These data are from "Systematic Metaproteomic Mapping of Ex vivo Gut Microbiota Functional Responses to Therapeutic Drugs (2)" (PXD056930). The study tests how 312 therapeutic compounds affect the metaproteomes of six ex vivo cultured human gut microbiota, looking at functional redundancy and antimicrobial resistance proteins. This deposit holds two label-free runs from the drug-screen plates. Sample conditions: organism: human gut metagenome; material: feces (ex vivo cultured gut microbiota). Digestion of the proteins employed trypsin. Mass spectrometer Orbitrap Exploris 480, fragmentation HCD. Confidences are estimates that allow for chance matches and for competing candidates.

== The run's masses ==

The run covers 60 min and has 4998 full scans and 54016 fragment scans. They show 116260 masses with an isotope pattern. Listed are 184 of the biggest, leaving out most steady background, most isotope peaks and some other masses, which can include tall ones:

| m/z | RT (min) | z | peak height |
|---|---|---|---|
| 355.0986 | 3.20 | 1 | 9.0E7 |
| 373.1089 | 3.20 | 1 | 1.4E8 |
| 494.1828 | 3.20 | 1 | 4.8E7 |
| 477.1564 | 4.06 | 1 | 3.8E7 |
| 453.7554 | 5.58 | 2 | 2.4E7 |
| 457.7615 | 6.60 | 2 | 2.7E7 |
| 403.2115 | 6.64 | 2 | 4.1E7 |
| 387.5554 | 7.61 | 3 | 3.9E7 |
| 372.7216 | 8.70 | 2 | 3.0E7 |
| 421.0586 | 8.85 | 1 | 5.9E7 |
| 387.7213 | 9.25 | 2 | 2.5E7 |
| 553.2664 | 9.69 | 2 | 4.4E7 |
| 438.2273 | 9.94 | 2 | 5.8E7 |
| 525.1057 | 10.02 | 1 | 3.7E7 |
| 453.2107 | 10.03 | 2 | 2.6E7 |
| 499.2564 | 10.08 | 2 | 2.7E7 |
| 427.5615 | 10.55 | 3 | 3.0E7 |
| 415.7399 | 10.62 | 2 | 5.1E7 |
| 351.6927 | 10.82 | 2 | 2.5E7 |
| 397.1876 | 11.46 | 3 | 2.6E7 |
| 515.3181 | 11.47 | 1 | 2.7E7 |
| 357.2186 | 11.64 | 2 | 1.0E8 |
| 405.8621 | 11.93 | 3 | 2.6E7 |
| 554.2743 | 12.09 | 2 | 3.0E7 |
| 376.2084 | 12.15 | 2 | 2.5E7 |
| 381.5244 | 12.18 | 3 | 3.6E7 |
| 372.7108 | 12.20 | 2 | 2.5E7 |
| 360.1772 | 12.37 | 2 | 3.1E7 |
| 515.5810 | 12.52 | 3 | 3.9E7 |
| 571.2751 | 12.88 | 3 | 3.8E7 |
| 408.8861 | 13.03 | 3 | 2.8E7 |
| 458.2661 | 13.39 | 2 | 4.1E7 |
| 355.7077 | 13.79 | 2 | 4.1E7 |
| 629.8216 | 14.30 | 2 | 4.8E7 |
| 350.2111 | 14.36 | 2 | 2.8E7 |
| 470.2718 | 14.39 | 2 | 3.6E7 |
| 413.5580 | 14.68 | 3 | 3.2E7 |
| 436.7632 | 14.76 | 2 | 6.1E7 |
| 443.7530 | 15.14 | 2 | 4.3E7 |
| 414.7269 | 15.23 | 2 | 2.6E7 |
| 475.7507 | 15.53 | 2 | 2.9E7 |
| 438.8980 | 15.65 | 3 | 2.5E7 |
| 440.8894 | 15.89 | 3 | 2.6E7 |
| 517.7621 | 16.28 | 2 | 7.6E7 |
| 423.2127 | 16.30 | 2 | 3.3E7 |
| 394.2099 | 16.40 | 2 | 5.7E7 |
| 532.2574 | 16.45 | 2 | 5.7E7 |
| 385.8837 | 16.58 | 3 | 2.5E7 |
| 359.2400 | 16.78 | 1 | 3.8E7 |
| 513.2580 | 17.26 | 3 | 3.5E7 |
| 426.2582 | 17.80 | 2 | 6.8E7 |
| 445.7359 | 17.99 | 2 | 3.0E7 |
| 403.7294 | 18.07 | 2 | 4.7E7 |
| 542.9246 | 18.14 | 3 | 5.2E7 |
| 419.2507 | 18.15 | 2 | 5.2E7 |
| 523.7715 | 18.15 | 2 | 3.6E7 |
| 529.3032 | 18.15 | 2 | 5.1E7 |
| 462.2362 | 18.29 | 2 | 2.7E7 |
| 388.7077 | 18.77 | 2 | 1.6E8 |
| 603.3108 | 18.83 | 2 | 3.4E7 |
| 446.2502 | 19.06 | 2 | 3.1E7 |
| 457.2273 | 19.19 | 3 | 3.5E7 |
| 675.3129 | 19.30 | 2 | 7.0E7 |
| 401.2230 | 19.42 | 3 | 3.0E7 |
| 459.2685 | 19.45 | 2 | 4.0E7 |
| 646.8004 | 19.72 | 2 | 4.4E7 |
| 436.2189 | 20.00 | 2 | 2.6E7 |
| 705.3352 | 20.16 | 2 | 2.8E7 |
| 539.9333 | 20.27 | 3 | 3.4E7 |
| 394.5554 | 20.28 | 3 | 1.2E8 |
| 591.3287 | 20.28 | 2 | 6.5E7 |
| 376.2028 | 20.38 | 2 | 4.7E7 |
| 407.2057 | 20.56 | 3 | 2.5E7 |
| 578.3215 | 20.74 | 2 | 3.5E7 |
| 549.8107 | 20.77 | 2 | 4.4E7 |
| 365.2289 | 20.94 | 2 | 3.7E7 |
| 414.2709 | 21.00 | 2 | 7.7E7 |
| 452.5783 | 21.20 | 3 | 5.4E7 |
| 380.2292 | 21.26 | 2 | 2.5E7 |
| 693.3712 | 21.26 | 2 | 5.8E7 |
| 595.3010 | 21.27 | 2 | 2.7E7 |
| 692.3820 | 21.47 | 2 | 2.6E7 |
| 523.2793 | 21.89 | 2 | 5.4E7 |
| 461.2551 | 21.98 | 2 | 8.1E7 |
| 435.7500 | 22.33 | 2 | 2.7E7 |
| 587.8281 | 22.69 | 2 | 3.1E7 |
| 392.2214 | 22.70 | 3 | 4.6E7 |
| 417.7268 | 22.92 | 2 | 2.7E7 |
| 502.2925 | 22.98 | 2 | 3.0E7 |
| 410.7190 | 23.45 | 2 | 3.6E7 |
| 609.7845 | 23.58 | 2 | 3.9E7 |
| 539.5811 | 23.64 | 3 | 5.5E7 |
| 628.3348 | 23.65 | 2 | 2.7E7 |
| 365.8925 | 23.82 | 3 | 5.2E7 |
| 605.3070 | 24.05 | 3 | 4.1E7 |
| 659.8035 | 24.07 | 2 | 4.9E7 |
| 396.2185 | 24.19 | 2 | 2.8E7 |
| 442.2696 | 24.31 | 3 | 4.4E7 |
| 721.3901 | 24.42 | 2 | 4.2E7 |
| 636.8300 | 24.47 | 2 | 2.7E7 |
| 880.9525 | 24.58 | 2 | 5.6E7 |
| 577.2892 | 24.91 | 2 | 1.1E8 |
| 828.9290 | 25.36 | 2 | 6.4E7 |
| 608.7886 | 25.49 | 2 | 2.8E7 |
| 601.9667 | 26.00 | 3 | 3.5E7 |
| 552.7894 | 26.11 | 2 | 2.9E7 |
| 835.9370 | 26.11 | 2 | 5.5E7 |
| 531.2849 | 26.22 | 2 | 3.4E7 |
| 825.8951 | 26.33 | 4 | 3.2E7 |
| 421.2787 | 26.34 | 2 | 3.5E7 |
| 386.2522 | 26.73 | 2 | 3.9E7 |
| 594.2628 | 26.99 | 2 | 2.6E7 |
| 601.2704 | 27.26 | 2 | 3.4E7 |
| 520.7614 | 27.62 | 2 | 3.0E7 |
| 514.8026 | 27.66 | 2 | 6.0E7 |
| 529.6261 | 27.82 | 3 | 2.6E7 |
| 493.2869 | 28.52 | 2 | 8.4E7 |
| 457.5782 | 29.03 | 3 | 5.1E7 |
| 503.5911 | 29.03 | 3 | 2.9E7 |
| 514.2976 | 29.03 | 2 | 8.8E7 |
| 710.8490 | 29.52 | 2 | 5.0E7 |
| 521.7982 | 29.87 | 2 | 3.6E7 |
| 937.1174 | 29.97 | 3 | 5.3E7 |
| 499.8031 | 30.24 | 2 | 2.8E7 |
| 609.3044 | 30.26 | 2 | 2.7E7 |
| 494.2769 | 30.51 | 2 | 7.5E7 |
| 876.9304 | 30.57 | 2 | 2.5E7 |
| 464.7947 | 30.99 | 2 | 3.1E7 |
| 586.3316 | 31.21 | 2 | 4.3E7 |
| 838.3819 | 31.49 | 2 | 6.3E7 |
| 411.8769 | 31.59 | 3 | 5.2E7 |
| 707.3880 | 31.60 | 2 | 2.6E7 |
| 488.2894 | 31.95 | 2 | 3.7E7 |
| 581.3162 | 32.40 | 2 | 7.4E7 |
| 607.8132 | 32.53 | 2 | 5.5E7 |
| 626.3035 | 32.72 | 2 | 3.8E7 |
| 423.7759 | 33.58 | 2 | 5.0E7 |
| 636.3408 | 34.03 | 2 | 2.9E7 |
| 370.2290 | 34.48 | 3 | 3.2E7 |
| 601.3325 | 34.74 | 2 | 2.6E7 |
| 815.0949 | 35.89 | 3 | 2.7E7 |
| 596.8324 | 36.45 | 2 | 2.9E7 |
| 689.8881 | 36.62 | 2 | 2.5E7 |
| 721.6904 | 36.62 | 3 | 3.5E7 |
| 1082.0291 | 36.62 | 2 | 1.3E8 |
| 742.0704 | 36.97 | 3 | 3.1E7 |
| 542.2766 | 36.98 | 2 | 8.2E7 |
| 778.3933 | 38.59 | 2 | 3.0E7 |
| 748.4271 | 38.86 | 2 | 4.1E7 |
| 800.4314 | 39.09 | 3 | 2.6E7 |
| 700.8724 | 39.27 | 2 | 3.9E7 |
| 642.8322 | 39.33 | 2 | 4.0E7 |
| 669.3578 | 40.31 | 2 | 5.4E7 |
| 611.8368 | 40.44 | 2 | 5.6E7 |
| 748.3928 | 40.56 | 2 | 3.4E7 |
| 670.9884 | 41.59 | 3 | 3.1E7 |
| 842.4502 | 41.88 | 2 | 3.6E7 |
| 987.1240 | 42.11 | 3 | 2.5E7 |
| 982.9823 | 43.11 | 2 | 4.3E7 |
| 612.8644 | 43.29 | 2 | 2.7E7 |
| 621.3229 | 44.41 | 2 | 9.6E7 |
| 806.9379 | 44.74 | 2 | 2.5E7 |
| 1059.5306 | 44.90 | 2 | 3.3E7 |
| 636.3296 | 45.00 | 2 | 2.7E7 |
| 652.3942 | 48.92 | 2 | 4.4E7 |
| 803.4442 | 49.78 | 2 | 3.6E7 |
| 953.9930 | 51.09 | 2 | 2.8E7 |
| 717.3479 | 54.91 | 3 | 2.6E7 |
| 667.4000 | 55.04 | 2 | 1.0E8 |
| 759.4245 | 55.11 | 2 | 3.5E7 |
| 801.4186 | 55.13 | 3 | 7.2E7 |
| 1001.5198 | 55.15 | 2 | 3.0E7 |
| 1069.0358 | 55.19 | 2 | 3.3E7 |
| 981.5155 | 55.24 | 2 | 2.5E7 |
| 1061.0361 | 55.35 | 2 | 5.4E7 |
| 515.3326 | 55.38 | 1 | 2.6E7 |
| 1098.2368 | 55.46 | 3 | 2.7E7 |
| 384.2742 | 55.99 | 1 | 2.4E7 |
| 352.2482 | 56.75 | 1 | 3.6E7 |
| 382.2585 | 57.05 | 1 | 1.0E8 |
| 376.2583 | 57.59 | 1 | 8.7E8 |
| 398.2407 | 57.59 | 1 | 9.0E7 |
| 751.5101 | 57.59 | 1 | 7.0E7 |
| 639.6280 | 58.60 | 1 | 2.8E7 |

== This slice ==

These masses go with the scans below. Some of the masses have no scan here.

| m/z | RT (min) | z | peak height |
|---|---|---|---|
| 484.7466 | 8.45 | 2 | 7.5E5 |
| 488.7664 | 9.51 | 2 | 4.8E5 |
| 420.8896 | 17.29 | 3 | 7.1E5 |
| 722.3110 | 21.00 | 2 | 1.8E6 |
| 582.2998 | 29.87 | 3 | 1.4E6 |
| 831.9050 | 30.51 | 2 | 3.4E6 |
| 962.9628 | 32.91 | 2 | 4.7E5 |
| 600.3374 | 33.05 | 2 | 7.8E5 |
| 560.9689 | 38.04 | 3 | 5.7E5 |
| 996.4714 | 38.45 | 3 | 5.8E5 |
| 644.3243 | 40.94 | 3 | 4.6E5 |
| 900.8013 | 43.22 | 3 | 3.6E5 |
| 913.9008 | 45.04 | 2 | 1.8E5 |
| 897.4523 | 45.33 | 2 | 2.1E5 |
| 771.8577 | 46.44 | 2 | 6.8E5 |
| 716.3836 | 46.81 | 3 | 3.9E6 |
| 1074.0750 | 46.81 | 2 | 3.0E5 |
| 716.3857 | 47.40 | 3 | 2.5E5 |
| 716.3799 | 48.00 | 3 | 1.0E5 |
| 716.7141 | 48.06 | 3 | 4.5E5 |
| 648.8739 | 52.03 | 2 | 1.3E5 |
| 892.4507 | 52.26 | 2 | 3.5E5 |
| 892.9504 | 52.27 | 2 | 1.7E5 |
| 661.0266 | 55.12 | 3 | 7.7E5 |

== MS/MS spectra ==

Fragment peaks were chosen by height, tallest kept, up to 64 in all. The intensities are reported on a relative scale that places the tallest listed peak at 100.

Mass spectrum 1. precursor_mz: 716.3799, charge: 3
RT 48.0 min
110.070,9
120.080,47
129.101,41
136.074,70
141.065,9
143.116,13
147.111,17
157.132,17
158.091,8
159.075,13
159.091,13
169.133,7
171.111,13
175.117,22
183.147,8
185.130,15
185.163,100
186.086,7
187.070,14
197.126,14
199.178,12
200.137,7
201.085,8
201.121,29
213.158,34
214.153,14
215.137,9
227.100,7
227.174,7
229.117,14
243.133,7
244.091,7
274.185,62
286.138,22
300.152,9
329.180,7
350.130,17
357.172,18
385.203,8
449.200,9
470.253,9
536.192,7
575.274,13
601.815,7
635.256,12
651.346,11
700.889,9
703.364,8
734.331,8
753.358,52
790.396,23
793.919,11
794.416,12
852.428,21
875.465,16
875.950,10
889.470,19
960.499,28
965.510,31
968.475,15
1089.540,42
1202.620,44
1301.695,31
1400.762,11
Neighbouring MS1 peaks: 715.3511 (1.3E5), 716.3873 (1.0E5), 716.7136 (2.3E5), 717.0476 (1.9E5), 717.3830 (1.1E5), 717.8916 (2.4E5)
Ions assigned: 175.117 is y1 | 274.185 is y2 | 575.274 is y5 | 703.364 is y6 | 790.396 is y7 | 889.470 is y8 | 960.499 is y9 | 1089.540 is y10 | 1202.620 is y11 | 601.815 is y11++ | 1301.695 is y12 | 651.346 is y12++ | 1400.762 is y13 | 700.889 is y13++ | 793.919 is y15++ | 213.158 is b2 | 158.091 is y1-NH3 | 185.163 is a2 | 143.116 is AV-CO internal | 159.075 is GE-CO internal | 171.111 is AV internal | 186.086 is NA internal | 187.070 is GE internal | 201.085 is EA internal | 201.121 is EV-CO internal | 215.137 is IE-CO internal | 229.117 is EV internal | 243.133 is IE internal | 286.138 is GEV internal | 300.152 is EAV internal | 350.130 is YGE internal | 385.203 is GEVV internal | 449.200 is YGEV internal | 136.074 is immonium Y | 794.416 is y15++ 13C
Best hit: LVNAYGEVVIEAVSKGEDVR (0.99)

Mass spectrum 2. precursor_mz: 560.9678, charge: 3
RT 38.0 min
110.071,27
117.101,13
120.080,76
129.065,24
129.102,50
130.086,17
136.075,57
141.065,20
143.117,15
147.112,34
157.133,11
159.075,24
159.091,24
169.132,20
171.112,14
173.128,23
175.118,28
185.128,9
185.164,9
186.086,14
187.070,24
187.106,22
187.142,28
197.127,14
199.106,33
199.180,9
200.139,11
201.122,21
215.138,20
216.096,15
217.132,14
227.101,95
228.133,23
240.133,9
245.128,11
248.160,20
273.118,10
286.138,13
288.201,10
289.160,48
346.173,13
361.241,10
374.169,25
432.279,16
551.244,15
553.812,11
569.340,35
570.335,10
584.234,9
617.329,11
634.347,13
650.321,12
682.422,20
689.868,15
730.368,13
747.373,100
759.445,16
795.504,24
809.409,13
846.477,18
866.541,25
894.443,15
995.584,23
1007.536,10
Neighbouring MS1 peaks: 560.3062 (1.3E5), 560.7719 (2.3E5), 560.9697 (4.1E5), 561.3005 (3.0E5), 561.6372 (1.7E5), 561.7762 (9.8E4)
Ions assigned: 147.112 is y1 | 248.160 is y2 | 361.241 is y3 | 432.279 is y4 | 569.340 is y5 | 682.422 is y6 | 795.504 is y7 | 866.541 is y8 | 995.584 is y9 | 634.347 is y12++ | 187.070 is b2 | 286.138 is b3 | 129.102 is y1-H2O | 130.086 is y1-NH3 | 553.812 is y10-NH3++ | 689.868 is y13-NH3++ | 159.075 is a2 | 273.118 is QGS internal | 110.071 is immonium H
Best hit: ADVQGSQEALIHALTK (0.99)

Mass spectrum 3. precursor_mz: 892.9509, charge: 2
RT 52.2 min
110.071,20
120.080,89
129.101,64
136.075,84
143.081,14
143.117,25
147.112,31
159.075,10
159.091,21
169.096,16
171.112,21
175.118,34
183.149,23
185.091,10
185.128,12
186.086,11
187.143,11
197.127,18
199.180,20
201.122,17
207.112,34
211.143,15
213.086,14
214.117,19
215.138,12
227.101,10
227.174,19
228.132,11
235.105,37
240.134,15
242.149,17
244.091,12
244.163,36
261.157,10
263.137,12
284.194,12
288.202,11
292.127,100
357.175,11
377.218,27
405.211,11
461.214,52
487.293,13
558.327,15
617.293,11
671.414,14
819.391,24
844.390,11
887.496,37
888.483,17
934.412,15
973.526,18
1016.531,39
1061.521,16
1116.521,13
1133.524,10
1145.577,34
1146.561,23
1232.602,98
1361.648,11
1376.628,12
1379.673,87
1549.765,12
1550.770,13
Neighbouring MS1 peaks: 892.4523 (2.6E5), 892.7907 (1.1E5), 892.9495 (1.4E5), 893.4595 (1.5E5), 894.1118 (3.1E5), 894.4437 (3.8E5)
Ions assigned: 175.118 is y1 | 288.202 is y2 | 487.293 is y4 | 558.327 is y5 | 671.414 is y6 | 887.496 is y8 | 1016.531 is y9 | 1145.577 is y10 | 1232.602 is y11 | 1379.673 is y12 | 1549.765 is y14 | 235.105 is b2 | 292.127 is b3 | 405.211 is b4 | 1361.648 is y12-H2O | 207.112 is a2 | 377.218 is a4 | 143.117 is GL-CO internal | 171.112 is GL internal | 185.128 is LA internal | 261.157 is LF internal | 120.080 is immonium F | 136.075 is immonium Y | 1550.770 is y14 13C
Best hit: AYGLFSEESELAQALR at M+1 (0.99)

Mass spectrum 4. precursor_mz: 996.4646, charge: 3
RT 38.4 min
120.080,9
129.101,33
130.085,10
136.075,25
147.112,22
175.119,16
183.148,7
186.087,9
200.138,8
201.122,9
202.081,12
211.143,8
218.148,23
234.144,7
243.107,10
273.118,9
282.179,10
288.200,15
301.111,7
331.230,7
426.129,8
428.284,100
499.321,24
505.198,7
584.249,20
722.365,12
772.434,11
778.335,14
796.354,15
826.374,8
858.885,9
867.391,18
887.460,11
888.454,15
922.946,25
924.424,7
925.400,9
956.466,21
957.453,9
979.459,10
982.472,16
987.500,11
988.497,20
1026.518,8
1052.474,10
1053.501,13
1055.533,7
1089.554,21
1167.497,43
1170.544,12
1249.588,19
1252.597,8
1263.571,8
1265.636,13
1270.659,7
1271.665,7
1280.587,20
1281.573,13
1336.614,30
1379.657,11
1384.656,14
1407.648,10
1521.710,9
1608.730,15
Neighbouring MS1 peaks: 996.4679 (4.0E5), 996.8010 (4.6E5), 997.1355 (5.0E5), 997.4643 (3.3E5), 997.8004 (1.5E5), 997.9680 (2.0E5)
Ions assigned: none
Best hit: unassigned

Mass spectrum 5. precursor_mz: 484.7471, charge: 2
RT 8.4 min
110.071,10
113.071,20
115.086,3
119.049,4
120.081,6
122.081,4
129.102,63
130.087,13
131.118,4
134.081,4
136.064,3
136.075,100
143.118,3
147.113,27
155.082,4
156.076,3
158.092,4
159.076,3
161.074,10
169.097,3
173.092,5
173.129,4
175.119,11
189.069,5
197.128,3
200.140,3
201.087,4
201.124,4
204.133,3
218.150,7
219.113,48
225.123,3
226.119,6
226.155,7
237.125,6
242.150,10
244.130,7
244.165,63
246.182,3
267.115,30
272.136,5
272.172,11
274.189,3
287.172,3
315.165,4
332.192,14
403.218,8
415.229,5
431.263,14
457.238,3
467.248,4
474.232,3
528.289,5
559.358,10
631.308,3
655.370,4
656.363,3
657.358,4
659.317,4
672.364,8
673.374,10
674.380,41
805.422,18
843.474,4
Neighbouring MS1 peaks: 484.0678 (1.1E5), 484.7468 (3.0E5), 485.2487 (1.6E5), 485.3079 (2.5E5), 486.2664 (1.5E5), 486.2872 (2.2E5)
Ions assigned: 147.113 is y1 | 218.150 is y2 | 332.192 is y3 | 431.263 is y4 | 559.358 is y5 | 674.380 is y6 | 805.422 is y7 | 403.218 is y7++ | 129.102 is y1-H2O | 130.087 is y1-NH3 | 200.140 is y2-H2O | 201.124 is y2-NH3 | 315.165 is y3-NH3 | 656.363 is y6-H2O | 657.358 is y6-NH3 | 267.115 is a2 | 244.130 is DK internal | 457.238 is DKVN internal | 136.075 is immonium Y
Best hit: YMDKVNAK (0.99)

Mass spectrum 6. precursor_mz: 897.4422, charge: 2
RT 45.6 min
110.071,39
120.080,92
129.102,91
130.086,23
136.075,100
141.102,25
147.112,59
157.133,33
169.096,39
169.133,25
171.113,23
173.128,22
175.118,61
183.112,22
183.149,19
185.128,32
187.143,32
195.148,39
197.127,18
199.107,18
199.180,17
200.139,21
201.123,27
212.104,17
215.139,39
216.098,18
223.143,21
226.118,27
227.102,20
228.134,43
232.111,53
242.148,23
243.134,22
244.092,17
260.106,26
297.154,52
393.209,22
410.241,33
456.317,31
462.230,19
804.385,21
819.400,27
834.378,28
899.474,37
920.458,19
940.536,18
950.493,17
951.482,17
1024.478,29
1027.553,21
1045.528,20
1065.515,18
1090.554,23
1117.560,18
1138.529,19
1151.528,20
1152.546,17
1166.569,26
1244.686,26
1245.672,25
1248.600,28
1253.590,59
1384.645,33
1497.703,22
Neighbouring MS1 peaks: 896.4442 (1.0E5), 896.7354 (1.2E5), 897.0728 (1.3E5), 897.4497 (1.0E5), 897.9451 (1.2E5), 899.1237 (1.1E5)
Ions assigned: 175.118 is y1 | 462.230 is y4 | 950.493 is y8 | 1065.515 is y9 | 1166.569 is y10 | 1253.590 is y11 | 1384.645 is y12 | 1497.703 is y13 | 297.154 is b3 | 410.241 is b4 | 393.209 is b4-NH3 | 120.080 is immonium F
Best hit: [Gln->pyro-Glu]-QGKLMSTDFELVSEAR (0.99)

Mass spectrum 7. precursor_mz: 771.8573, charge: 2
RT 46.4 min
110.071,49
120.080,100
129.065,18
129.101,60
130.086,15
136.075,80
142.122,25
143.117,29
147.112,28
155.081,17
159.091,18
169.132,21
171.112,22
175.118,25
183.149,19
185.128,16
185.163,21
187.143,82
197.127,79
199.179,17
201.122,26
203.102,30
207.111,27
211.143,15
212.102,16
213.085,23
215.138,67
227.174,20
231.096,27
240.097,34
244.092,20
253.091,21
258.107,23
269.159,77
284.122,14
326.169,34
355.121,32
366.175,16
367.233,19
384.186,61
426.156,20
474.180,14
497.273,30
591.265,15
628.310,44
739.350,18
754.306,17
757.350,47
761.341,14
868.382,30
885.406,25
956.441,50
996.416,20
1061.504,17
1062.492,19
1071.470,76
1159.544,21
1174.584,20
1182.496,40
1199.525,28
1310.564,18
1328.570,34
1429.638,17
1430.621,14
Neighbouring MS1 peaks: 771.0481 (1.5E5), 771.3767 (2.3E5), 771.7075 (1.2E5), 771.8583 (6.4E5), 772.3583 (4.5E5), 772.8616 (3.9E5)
Ions assigned: 269.159 is y2 | 384.186 is y3 | 497.273 is y4 | 628.310 is y5 | 757.350 is y6 | 885.406 is y7 | 956.441 is y8 | 1071.470 is y9 | 1199.525 is y10 | 1328.570 is y11 | 215.138 is b2 | 366.175 is y3-H2O | 868.382 is y7-NH3 | 1182.496 is y10-NH3 | 591.265 is y10-H2O++ | 1310.564 is y11-H2O | 197.127 is b2-H2O | 326.169 is b3-H2O | 187.143 is a2 | 203.102 is TE-CO internal | 213.085 is TE-H2O internal | 231.096 is TE internal | 240.097 is EQ-H2O internal | 244.092 is QD internal | 253.091 is DH internal | 258.107 is EQ internal | 474.180 is TEQD internal | 110.071 is immonium H
Best hit: ITEQDAQEMIDHL (0.99)

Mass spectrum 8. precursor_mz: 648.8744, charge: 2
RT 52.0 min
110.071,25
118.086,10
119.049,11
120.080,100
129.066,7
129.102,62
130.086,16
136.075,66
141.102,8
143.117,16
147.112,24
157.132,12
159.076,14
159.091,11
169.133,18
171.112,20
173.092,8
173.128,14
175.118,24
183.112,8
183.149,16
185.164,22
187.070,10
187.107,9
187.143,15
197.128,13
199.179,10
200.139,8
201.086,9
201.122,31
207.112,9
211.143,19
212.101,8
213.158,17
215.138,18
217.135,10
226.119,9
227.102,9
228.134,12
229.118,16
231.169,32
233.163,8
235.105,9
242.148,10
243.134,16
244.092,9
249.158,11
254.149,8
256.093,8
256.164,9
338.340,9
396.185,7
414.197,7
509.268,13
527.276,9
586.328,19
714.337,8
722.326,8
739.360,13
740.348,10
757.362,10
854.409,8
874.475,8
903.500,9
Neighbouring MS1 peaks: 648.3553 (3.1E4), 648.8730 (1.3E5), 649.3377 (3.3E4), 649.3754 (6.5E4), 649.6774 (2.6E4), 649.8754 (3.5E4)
Ions assigned: 118.086 is y1 | 231.169 is y2 | 243.134 is b2 | 414.197 is b4 | 527.276 is b5 | 757.362 is b7 | 854.409 is b8 | 213.158 is y2-H2O | 396.185 is b4-H2O | 509.268 is b5-H2O | 739.360 is b7-H2O | 740.348 is b7-NH3 | 215.138 is a2
Best hit: ELGNIETPIVLV (0.99)

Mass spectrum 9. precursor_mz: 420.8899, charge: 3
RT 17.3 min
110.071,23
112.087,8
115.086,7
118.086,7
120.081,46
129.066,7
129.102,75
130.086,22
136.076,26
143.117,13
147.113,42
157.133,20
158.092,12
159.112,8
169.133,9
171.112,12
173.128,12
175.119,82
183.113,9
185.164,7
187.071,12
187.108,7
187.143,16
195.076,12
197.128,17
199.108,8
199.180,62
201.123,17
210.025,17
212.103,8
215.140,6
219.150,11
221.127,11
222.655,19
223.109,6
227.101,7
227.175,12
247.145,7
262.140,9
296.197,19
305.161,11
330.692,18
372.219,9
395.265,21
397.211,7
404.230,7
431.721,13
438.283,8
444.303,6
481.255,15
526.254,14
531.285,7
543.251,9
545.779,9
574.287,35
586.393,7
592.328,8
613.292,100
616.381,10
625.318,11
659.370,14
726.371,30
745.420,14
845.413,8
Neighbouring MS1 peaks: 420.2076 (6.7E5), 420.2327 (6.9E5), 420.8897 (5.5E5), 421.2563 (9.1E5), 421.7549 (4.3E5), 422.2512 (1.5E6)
Ions assigned: 175.119 is y1 | 444.303 is y3 | 222.655 is y3++ | 330.692 is y5++ | 431.721 is y7++ | 481.255 is y8++ | 545.779 is y9++ | 574.287 is y10++ | 171.112 is b2 | 158.092 is y1-NH3 | 845.413 is y7-NH3 | 143.117 is a2 | 112.087 is immonium R-NH3
Best hit: LGEVSDTDIRR (0.99)

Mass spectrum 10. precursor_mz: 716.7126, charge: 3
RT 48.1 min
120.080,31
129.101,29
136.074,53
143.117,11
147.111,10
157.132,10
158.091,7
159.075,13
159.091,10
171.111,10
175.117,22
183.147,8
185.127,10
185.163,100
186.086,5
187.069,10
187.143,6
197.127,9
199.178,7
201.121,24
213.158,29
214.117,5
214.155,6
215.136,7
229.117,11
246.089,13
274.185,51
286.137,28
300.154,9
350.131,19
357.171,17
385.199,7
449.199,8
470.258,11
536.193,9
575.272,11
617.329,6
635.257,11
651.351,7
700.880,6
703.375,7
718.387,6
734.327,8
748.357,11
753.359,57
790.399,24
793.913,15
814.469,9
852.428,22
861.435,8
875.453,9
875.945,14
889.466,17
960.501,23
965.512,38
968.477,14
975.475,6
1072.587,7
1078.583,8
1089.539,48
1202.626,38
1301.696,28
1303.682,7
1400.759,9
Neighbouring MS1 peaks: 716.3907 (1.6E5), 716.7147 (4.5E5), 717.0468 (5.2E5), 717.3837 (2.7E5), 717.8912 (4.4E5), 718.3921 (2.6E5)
Relative to scan 1, this peptide measures about 1.00 Da heavier. The peaks in common include scan 1's y9, y10, y11, y12, y12++, y13, y13++ and y15++.
Ions assigned: 175.117 is y1 | 274.185 is y2 | 575.272 is y5 | 790.399 is y7 | 889.466 is y8 | 960.501 is y9 | 1089.539 is y10 | 1202.626 is y11 | 1301.696 is y12 | 651.351 is y12++ | 1400.759 is y13 | 700.880 is y13++ | 793.913 is y15++ | 875.453 is y16++ | 968.477 is y18++ | 213.158 is b2 | 158.091 is y1-NH3 | 185.163 is a2 | 143.117 is AV-CO internal | 159.075 is N[Deamidated]A-CO internal | 171.111 is AV internal | 187.069 is N[Deamidated]A internal | 201.121 is EV-CO internal | 229.117 is EV internal | 286.137 is VN[Deamidated]A internal | 300.154 is EAV internal | 350.131 is N[Deamidated]AY internal | 449.199 is VN[Deamidated]AY internal | 136.074 is immonium Y
Best hit: LVN[Deamidated]AYGEVVIEAVSKGEDVR (0.95)

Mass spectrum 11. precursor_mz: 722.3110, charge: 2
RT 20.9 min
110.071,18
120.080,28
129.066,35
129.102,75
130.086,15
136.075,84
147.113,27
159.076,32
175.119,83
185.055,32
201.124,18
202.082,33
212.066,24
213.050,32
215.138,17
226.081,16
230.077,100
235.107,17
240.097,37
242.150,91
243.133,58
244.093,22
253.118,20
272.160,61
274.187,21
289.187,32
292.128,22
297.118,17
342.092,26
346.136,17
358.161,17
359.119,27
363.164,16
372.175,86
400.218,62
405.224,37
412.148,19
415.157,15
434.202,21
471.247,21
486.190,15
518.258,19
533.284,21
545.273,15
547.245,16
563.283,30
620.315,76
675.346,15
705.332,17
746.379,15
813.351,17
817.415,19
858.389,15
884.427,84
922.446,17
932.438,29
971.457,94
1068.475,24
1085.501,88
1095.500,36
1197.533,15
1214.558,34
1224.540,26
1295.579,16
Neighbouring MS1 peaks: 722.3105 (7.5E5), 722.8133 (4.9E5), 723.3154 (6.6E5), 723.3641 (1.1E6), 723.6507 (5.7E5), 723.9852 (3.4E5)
Ions assigned: 175.119 is y1 | 274.187 is y2 | 405.224 is y3 | 533.284 is y4 | 620.315 is y5 | 884.427 is y7 | 971.457 is y8 | 1085.501 is y9 | 230.077 is b2 | 359.119 is b3 | 434.202 is y7-NH3++ | 1068.475 is y9-NH3 | 212.066 is b2-H2O | 213.050 is b2-NH3 | 342.092 is b3-NH3 | 202.082 is a2 | 226.081 is NE-H2O internal | 244.093 is NE internal | 136.075 is immonium Y
Best hit: DNENSYTSQMVR (0.99)

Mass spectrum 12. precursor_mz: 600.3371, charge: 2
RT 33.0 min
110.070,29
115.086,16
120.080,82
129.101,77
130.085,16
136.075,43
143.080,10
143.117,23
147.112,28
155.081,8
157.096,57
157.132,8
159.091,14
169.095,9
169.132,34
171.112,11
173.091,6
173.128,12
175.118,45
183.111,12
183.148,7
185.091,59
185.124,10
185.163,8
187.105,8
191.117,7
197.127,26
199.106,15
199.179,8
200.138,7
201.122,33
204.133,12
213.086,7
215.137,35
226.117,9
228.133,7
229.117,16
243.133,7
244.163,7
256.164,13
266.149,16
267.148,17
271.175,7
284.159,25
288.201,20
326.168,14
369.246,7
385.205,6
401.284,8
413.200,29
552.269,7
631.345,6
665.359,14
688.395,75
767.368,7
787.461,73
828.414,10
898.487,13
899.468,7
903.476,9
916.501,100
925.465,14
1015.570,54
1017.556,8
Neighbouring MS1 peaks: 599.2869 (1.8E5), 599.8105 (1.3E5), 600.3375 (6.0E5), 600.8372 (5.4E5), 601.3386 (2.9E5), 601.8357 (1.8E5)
Ions assigned: 175.118 is y1 | 288.201 is y2 | 401.284 is y3 | 688.395 is y6 | 787.461 is y7 | 916.501 is y8 | 1015.570 is y9 | 185.091 is b2 | 284.159 is b3 | 413.200 is b4 | 271.175 is y2-NH3 | 898.487 is y8-H2O | 899.468 is y8-NH3 | 266.149 is b3-H2O | 157.096 is a2 | 256.164 is a3 | 385.205 is a4 | 169.095 is VS-H2O internal | 169.132 is PV-CO internal | 187.105 is VS internal | 197.127 is PV internal | 201.122 is VE-CO internal | 215.137 is EI-CO internal | 229.117 is VE internal | 243.133 is EI internal | 326.168 is PVE internal
Best hit: SPVEVSAEILR (0.99)

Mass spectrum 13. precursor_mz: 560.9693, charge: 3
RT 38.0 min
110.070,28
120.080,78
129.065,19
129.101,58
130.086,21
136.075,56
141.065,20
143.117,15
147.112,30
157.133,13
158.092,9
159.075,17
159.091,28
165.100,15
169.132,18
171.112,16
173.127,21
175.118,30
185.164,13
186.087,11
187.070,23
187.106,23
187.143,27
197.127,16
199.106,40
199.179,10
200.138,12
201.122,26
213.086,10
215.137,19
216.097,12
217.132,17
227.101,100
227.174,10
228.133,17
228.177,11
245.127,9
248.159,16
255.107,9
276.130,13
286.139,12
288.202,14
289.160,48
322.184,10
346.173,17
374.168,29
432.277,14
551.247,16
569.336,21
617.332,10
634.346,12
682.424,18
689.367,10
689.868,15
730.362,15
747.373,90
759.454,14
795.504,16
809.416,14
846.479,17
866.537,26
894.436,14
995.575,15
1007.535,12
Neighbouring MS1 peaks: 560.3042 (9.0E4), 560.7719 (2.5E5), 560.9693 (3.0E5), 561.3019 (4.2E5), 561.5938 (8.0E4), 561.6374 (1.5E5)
The same precursor as scan 2 and at about the same time. Recurring here: scan 2's y2, y4, y5, y6, y7, y8, y9 and y12++.
Ions assigned: 147.112 is y1 | 248.159 is y2 | 432.277 is y4 | 569.336 is y5 | 682.424 is y6 | 795.504 is y7 | 866.537 is y8 | 995.575 is y9 | 634.346 is y12++ | 187.070 is b2 | 286.139 is b3 | 129.101 is y1-H2O | 130.086 is y1-NH3 | 689.367 is y13-H2O++ | 689.868 is y13-NH3++ | 159.075 is a2 | 322.184 is IHA internal | 110.070 is immonium H
Best hit: ADVQGSQEALIHALTK (0.99)

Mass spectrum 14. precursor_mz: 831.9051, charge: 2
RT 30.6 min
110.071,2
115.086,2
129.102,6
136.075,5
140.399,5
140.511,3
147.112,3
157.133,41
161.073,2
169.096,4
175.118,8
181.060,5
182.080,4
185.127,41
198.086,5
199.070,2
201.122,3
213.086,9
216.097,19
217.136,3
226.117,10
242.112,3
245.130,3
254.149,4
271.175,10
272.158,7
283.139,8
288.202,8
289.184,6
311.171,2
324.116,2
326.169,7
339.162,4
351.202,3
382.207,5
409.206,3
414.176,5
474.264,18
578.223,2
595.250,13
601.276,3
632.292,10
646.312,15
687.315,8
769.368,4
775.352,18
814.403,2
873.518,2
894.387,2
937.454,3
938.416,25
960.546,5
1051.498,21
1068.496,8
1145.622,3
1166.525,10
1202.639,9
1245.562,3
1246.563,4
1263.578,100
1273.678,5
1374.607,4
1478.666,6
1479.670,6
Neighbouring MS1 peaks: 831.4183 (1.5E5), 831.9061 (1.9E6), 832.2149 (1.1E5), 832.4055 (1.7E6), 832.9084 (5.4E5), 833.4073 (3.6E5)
Ions assigned: 175.118 is y1 | 288.202 is y2 | 474.264 is y4 | 646.312 is y6 | 775.352 is y7 | 938.416 is y8 | 1051.498 is y9 | 1166.525 is y10 | 1263.578 is y11 | 632.292 is y11++ | 1478.666 is y13 | 185.127 is b2 | 272.158 is b3 | 271.175 is y2-NH3 | 1245.562 is y11-H2O | 1374.607 is y12-NH3 | 687.315 is y12-H2O++ | 254.149 is b3-H2O | 382.207 is b4-H2O | 157.133 is a2 | 198.086 is SQ-H2O internal | 201.122 is LS internal | 213.086 is PD internal | 216.097 is SQ internal | 226.117 is QP internal | 326.169 is PDL internal | 136.075 is immonium Y | 1246.563 is y11-H2O 13C | 1479.670 is y13 13C
Best hit: ALSQPDLYEGDGELR (0.99)
Likely co-fragmented peptide: ATSMAGGQSTAAALSLAR [z=2] - 960.546 is y10 | 1145.622 is y12 | 1202.639 is y13 | 1273.678 is y14

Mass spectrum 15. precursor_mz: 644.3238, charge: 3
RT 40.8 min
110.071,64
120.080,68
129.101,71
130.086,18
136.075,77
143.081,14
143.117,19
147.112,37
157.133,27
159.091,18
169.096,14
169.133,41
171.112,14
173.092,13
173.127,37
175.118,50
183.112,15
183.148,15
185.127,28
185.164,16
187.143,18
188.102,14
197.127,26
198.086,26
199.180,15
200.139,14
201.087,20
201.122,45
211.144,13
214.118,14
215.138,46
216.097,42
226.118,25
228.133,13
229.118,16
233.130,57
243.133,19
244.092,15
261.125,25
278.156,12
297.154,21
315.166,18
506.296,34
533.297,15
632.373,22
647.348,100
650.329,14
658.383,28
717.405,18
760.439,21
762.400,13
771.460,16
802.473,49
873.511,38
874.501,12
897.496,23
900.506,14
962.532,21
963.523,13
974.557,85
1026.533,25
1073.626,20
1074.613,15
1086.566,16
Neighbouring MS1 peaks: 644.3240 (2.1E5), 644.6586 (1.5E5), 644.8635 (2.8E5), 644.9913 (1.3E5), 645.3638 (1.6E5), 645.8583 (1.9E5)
Ions assigned: 175.118 is y1 | 647.348 is y5 | 760.439 is y6 | 897.496 is y7 | 1026.533 is y8 | 650.329 is y11++ | 261.125 is b2 | 762.400 is y13-H2O++ | 197.127 is b2-CH4SO | 233.130 is a2 | 110.071 is immonium H | 120.080 is immonium F
Best hit: M[Oxidation]LEEISSVEHIPEFVR (0.90)

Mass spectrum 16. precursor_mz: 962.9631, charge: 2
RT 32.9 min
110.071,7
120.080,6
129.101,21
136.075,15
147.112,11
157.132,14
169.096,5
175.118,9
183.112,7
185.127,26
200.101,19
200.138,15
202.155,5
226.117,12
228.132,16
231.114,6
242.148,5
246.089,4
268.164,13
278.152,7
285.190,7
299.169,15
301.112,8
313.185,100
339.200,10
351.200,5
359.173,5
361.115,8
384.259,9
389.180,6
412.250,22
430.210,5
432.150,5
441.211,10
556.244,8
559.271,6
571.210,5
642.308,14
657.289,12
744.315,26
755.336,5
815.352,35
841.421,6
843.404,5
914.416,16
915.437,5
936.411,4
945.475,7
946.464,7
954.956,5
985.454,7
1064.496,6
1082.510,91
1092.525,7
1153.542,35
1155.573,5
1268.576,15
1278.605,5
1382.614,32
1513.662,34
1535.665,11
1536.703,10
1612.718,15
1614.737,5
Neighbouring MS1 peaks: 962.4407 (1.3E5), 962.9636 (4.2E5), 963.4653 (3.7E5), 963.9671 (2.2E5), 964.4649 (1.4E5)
Ions assigned: 147.112 is y1 | 278.152 is y2 | 441.211 is y3 | 556.244 is y4 | 657.289 is y5 | 744.315 is y6 | 815.352 is y7 | 914.416 is y8 | 985.454 is y9 | 1082.510 is y10 | 1153.542 is y11 | 1268.576 is y12 | 1382.614 is y13 | 1513.662 is y14 | 1612.718 is y15 | 185.127 is b2 | 313.185 is b3 | 412.250 is b4 | 843.404 is b8 | 129.101 is y1-H2O | 1064.496 is y10-H2O | 755.336 is b7-NH3 | 1092.525 is b11-H2O | 157.132 is a2 | 285.190 is a3 | 384.259 is a4 | 169.096 is AP internal | 200.101 is AQ internal | 200.138 is QV-CO internal | 228.132 is QV internal | 231.114 is VM internal | 242.148 is AVA internal | 246.089 is MN internal | 268.164 is PAV internal | 299.169 is AQV internal | 301.112 is NDA internal | 339.200 is APAV internal | 359.173 is QVM internal | 361.115 is MND internal | 430.210 is AQVM internal | 432.150 is MNDA internal | 136.075 is immonium Y
Best hit: IAQVMNDAPAVASTDYMK (0.99)

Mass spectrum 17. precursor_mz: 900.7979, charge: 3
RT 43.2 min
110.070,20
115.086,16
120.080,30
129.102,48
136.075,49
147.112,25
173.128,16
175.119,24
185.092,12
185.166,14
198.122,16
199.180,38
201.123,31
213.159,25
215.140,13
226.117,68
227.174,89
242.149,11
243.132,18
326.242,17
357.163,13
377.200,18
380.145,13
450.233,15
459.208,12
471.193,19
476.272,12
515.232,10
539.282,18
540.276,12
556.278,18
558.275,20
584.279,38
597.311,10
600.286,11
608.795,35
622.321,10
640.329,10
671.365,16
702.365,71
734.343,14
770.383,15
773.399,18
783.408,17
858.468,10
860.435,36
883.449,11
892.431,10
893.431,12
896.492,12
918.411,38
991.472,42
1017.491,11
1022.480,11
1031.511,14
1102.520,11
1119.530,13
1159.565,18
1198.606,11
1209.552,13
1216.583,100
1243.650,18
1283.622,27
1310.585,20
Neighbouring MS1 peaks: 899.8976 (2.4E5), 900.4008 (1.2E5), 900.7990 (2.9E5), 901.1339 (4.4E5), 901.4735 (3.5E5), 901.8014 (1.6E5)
Ions assigned: 147.112 is y1 | 377.200 is y3 | 476.272 is y4 | 702.365 is y6 | 773.399 is y7 | 860.435 is y8 | 991.472 is y9 | 1119.530 is y10 | 1216.583 is y11 | 608.795 is y11++ | 227.174 is b2 | 326.242 is b3 | 1243.650 is b12 | 129.102 is y1-H2O | 600.286 is y11-NH3++ | 199.180 is a2 | 173.128 is VT-CO internal | 185.092 is PS internal | 185.166 is LV-CO internal | 198.122 is QP-CO internal | 201.123 is VT internal | 213.159 is LV internal | 226.117 is QP internal | 242.149 is LQ internal | 380.145 is TYD internal | 459.208 is EVTE internal | 539.282 is PSPSVA internal | 136.075 is immonium Y
Best hit: ILVPSPSVATYDLQPQMSAPEVTEK (0.99)

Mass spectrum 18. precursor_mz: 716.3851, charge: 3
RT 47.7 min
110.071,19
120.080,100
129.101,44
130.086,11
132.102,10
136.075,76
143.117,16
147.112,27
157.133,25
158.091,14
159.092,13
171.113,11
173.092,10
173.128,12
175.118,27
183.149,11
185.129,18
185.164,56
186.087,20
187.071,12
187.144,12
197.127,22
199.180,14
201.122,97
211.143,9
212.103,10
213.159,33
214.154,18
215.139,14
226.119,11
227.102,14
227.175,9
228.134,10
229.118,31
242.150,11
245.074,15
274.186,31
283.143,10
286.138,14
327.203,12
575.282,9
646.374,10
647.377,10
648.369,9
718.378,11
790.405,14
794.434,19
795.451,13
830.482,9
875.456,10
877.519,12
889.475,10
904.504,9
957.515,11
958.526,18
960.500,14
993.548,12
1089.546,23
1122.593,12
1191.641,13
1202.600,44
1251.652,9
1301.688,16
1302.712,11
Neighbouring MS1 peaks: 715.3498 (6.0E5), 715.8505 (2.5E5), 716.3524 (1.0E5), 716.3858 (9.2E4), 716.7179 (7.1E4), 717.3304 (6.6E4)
The same precursor as scan 1 and at about the same time. Recurring here: that scan's y1, y2, y5, y7, y8, y9, y10 and y12.
Ions assigned: 175.118 is y1 | 274.186 is y2 | 575.282 is y5 | 790.405 is y7 | 889.475 is y8 | 960.500 is y9 | 1089.546 is y10 | 1301.688 is y12 | 875.456 is y16++ | 213.159 is b2 | 327.203 is b3 | 158.091 is y1-NH3 | 185.164 is a2 | 286.138 is GEV internal | 136.075 is immonium Y
Best hit: LVNAYGEVVIEAVSKGEDVR (0.99)

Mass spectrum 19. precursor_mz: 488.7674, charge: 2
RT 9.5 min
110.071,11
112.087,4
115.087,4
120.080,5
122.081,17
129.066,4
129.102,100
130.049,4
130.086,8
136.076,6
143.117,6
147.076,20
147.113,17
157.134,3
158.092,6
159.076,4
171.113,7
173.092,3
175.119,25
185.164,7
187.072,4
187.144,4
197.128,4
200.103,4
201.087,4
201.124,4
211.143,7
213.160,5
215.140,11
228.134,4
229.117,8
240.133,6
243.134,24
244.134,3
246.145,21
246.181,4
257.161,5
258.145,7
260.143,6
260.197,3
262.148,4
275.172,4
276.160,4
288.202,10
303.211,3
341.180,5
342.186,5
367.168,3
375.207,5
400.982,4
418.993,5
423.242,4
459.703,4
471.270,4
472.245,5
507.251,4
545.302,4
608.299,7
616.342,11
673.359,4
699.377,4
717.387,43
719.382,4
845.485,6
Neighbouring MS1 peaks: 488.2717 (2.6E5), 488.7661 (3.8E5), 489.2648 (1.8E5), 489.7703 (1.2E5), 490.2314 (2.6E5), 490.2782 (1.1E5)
Ions assigned: 175.119 is y1 | 288.202 is y2 | 545.302 is y4 | 616.342 is y5 | 717.387 is y6 | 845.485 is y7 | 423.242 is y7++ | 260.143 is b2 | 158.092 is y1-NH3 | 699.377 is y6-H2O | 112.087 is immonium R-NH3
Best hit: MKTAQELR (0.99)

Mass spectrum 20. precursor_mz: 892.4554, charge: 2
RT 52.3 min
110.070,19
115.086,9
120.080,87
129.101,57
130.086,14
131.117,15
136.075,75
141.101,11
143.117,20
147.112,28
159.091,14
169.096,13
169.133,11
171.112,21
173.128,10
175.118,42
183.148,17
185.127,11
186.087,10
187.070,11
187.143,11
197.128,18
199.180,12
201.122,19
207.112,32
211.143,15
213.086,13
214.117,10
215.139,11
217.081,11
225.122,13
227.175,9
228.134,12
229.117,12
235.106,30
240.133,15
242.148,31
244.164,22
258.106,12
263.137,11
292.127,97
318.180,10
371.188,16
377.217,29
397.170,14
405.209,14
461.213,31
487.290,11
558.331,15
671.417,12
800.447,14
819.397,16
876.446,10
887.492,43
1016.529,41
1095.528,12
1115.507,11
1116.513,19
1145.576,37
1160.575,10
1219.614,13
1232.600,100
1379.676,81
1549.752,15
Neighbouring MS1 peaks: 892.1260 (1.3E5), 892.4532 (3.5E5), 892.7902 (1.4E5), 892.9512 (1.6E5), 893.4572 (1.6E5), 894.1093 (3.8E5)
Ions assigned: 175.118 is y1 | 487.290 is y4 | 558.331 is y5 | 671.417 is y6 | 800.447 is y7 | 887.492 is y8 | 1016.529 is y9 | 1145.576 is y10 | 1232.600 is y11 | 1379.676 is y12 | 1549.752 is y14 | 235.106 is b2 | 292.127 is b3 | 405.209 is b4 | 207.112 is a2 | 377.217 is a4 | 143.117 is GL-CO internal | 171.112 is GL internal | 185.127 is LA internal | 217.081 is SE internal | 318.180 is GLF internal | 120.080 is immonium F | 136.075 is immonium Y
Best hit: AYGLFSEESELAQALR (0.90)

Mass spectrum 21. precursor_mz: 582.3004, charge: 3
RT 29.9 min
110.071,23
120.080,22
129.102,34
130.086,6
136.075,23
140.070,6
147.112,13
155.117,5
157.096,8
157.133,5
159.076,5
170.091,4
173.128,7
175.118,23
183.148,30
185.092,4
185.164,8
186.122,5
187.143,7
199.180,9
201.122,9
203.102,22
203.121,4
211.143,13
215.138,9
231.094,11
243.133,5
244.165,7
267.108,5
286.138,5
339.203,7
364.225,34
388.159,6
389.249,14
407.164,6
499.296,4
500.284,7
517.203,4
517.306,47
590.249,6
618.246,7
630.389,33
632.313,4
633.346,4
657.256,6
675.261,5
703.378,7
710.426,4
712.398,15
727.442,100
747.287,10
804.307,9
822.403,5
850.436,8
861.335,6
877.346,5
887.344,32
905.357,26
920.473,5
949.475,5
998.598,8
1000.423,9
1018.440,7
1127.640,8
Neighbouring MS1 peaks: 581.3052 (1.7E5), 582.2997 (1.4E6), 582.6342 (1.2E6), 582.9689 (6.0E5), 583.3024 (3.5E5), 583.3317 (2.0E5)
Ions assigned: 175.118 is y1 | 389.249 is y3 | 517.306 is y4 | 630.389 is y5 | 727.442 is y6 | 364.225 is y6++ | 998.598 is y9 | 1127.640 is y10 | 231.094 is b2 | 618.246 is b5 | 747.287 is b6 | 804.307 is b7 | 905.357 is b8 | 1018.440 is b9 | 186.122 is y3-H2O++ | 499.296 is y4-H2O | 500.284 is y4-NH3 | 710.426 is y6-NH3 | 887.344 is b8-H2O | 1000.423 is b9-H2O | 203.102 is a2 | 590.249 is a5 | 159.076 is GT internal | 183.148 is IP-CO internal | 187.143 is TI-CO internal | 211.143 is IP internal | 215.138 is TI internal | 267.108 is HE internal | 339.203 is PLQ internal | 388.159 is SYH internal | 517.203 is ESYH internal | 110.071 is immonium H | 136.075 is immonium Y
Best hit: TESYHEGTIPLQTLR (0.99)

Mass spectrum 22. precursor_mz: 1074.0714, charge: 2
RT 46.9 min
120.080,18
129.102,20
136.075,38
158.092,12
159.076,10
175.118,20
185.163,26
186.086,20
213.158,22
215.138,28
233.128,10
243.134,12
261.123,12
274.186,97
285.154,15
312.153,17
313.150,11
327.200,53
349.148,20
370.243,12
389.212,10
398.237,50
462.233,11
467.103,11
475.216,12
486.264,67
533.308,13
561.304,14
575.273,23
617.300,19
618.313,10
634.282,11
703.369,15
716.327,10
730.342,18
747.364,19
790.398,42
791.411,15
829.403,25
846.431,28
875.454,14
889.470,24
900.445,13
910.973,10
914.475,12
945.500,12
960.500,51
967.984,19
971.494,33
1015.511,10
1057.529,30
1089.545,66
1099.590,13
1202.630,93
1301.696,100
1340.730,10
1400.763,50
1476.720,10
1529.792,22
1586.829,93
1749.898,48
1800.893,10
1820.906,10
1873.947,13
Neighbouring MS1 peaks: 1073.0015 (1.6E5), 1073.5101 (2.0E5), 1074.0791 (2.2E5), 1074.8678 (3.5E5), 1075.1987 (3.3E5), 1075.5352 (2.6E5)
The same neutral mass as scan 18, in a different charge state. Recurring here: scan 18's y2, y5, y7, y8, y9, y10, y12 and y16++.
Ions assigned: 175.118 is y1 | 274.186 is y2 | 389.212 is y3 | 575.273 is y5 | 703.369 is y6 | 790.398 is y7 | 889.470 is y8 | 960.500 is y9 | 1089.545 is y10 | 1202.630 is y11 | 1301.696 is y12 | 1400.763 is y13 | 1529.792 is y14 | 1586.829 is y15 | 1749.898 is y16 | 875.454 is y16++ | 1820.906 is y17 | 910.973 is y17++ | 967.984 is y18++ | 213.158 is b2 | 327.200 is b3 | 398.237 is b4 | 561.304 is b5 | 618.313 is b6 | 747.364 is b7 | 846.431 is b8 | 945.500 is b9 | 1873.947 is b18 | 158.092 is y1-NH3 | 730.342 is b7-NH3 | 829.403 is b8-NH3 | 185.163 is a2 | 370.243 is a4 | 533.308 is a5 | 186.086 is NA internal | 215.138 is IE-CO internal | 243.134 is IE internal | 285.154 is VNA internal | 349.148 is NAY internal | 136.075 is immonium Y
Best hit: LVNAYGEVVIEAVSKGEDVR (0.99)

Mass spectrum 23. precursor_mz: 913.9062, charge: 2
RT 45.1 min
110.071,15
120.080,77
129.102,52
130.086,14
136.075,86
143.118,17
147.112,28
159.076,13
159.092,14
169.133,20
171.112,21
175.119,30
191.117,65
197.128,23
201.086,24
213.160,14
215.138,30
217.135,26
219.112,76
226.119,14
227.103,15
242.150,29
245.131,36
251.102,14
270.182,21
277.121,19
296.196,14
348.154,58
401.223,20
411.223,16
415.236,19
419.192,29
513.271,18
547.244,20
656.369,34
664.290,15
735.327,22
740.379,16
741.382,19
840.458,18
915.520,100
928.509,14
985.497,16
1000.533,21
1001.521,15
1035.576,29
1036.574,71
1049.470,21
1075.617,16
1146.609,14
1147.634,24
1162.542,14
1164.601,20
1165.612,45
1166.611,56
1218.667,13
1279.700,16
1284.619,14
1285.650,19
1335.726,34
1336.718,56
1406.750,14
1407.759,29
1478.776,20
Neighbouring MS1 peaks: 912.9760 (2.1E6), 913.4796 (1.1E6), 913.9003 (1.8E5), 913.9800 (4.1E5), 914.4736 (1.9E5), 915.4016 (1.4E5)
Ions assigned: 147.112 is y1 | 664.290 is y5 | 735.327 is y6 | 1049.470 is y8 | 1162.542 is y9 | 129.102 is y1-H2O | 130.086 is y1-NH3 | 159.076 is a2 | 136.075 is immonium Y | 159.092 is immonium W
Best hit: ADYDAELWQAMEQEK (0.60)

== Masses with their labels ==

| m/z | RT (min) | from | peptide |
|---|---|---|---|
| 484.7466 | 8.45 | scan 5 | YMDKVNAK |
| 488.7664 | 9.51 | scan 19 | MKTAQELR |
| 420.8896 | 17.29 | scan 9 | LGEVSDTDIRR |
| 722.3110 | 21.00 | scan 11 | DNENSYTSQMVR |
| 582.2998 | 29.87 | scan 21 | TESYHEGTIPLQTLR |
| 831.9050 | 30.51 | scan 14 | ALSQPDLYEGDGELR |
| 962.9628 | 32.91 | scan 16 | IAQVMNDAPAVASTDYMK |
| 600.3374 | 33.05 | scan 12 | SPVEVSAEILR |
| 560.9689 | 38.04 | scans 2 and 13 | ADVQGSQEALIHALTK |
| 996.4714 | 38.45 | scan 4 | unknown |
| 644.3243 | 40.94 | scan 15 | M[Oxidation]LEEISSVEHIPEFVR |
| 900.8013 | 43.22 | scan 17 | ILVPSPSVATYDLQPQMSAPEVTEK |
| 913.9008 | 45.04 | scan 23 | ADYDAELWQAMEQEK (uncertain) |
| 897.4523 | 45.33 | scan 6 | [Gln->pyro-Glu]-QGKLMSTDFELVSEAR |
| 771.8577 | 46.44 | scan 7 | ITEQDAQEMIDHL |
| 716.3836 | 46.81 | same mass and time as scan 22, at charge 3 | LVNAYGEVVIEAVSKGEDVR |
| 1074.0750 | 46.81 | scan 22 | LVNAYGEVVIEAVSKGEDVR |
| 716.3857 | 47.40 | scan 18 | LVNAYGEVVIEAVSKGEDVR |
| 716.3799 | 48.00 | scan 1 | LVNAYGEVVIEAVSKGEDVR |
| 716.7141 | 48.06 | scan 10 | LVN[Deamidated]AYGEVVIEAVSKGEDVR |
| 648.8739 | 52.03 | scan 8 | ELGNIETPIVLV |
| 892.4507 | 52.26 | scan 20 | AYGLFSEESELAQALR |
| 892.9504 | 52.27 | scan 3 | AYGLFSEESELAQALR at M+1 |
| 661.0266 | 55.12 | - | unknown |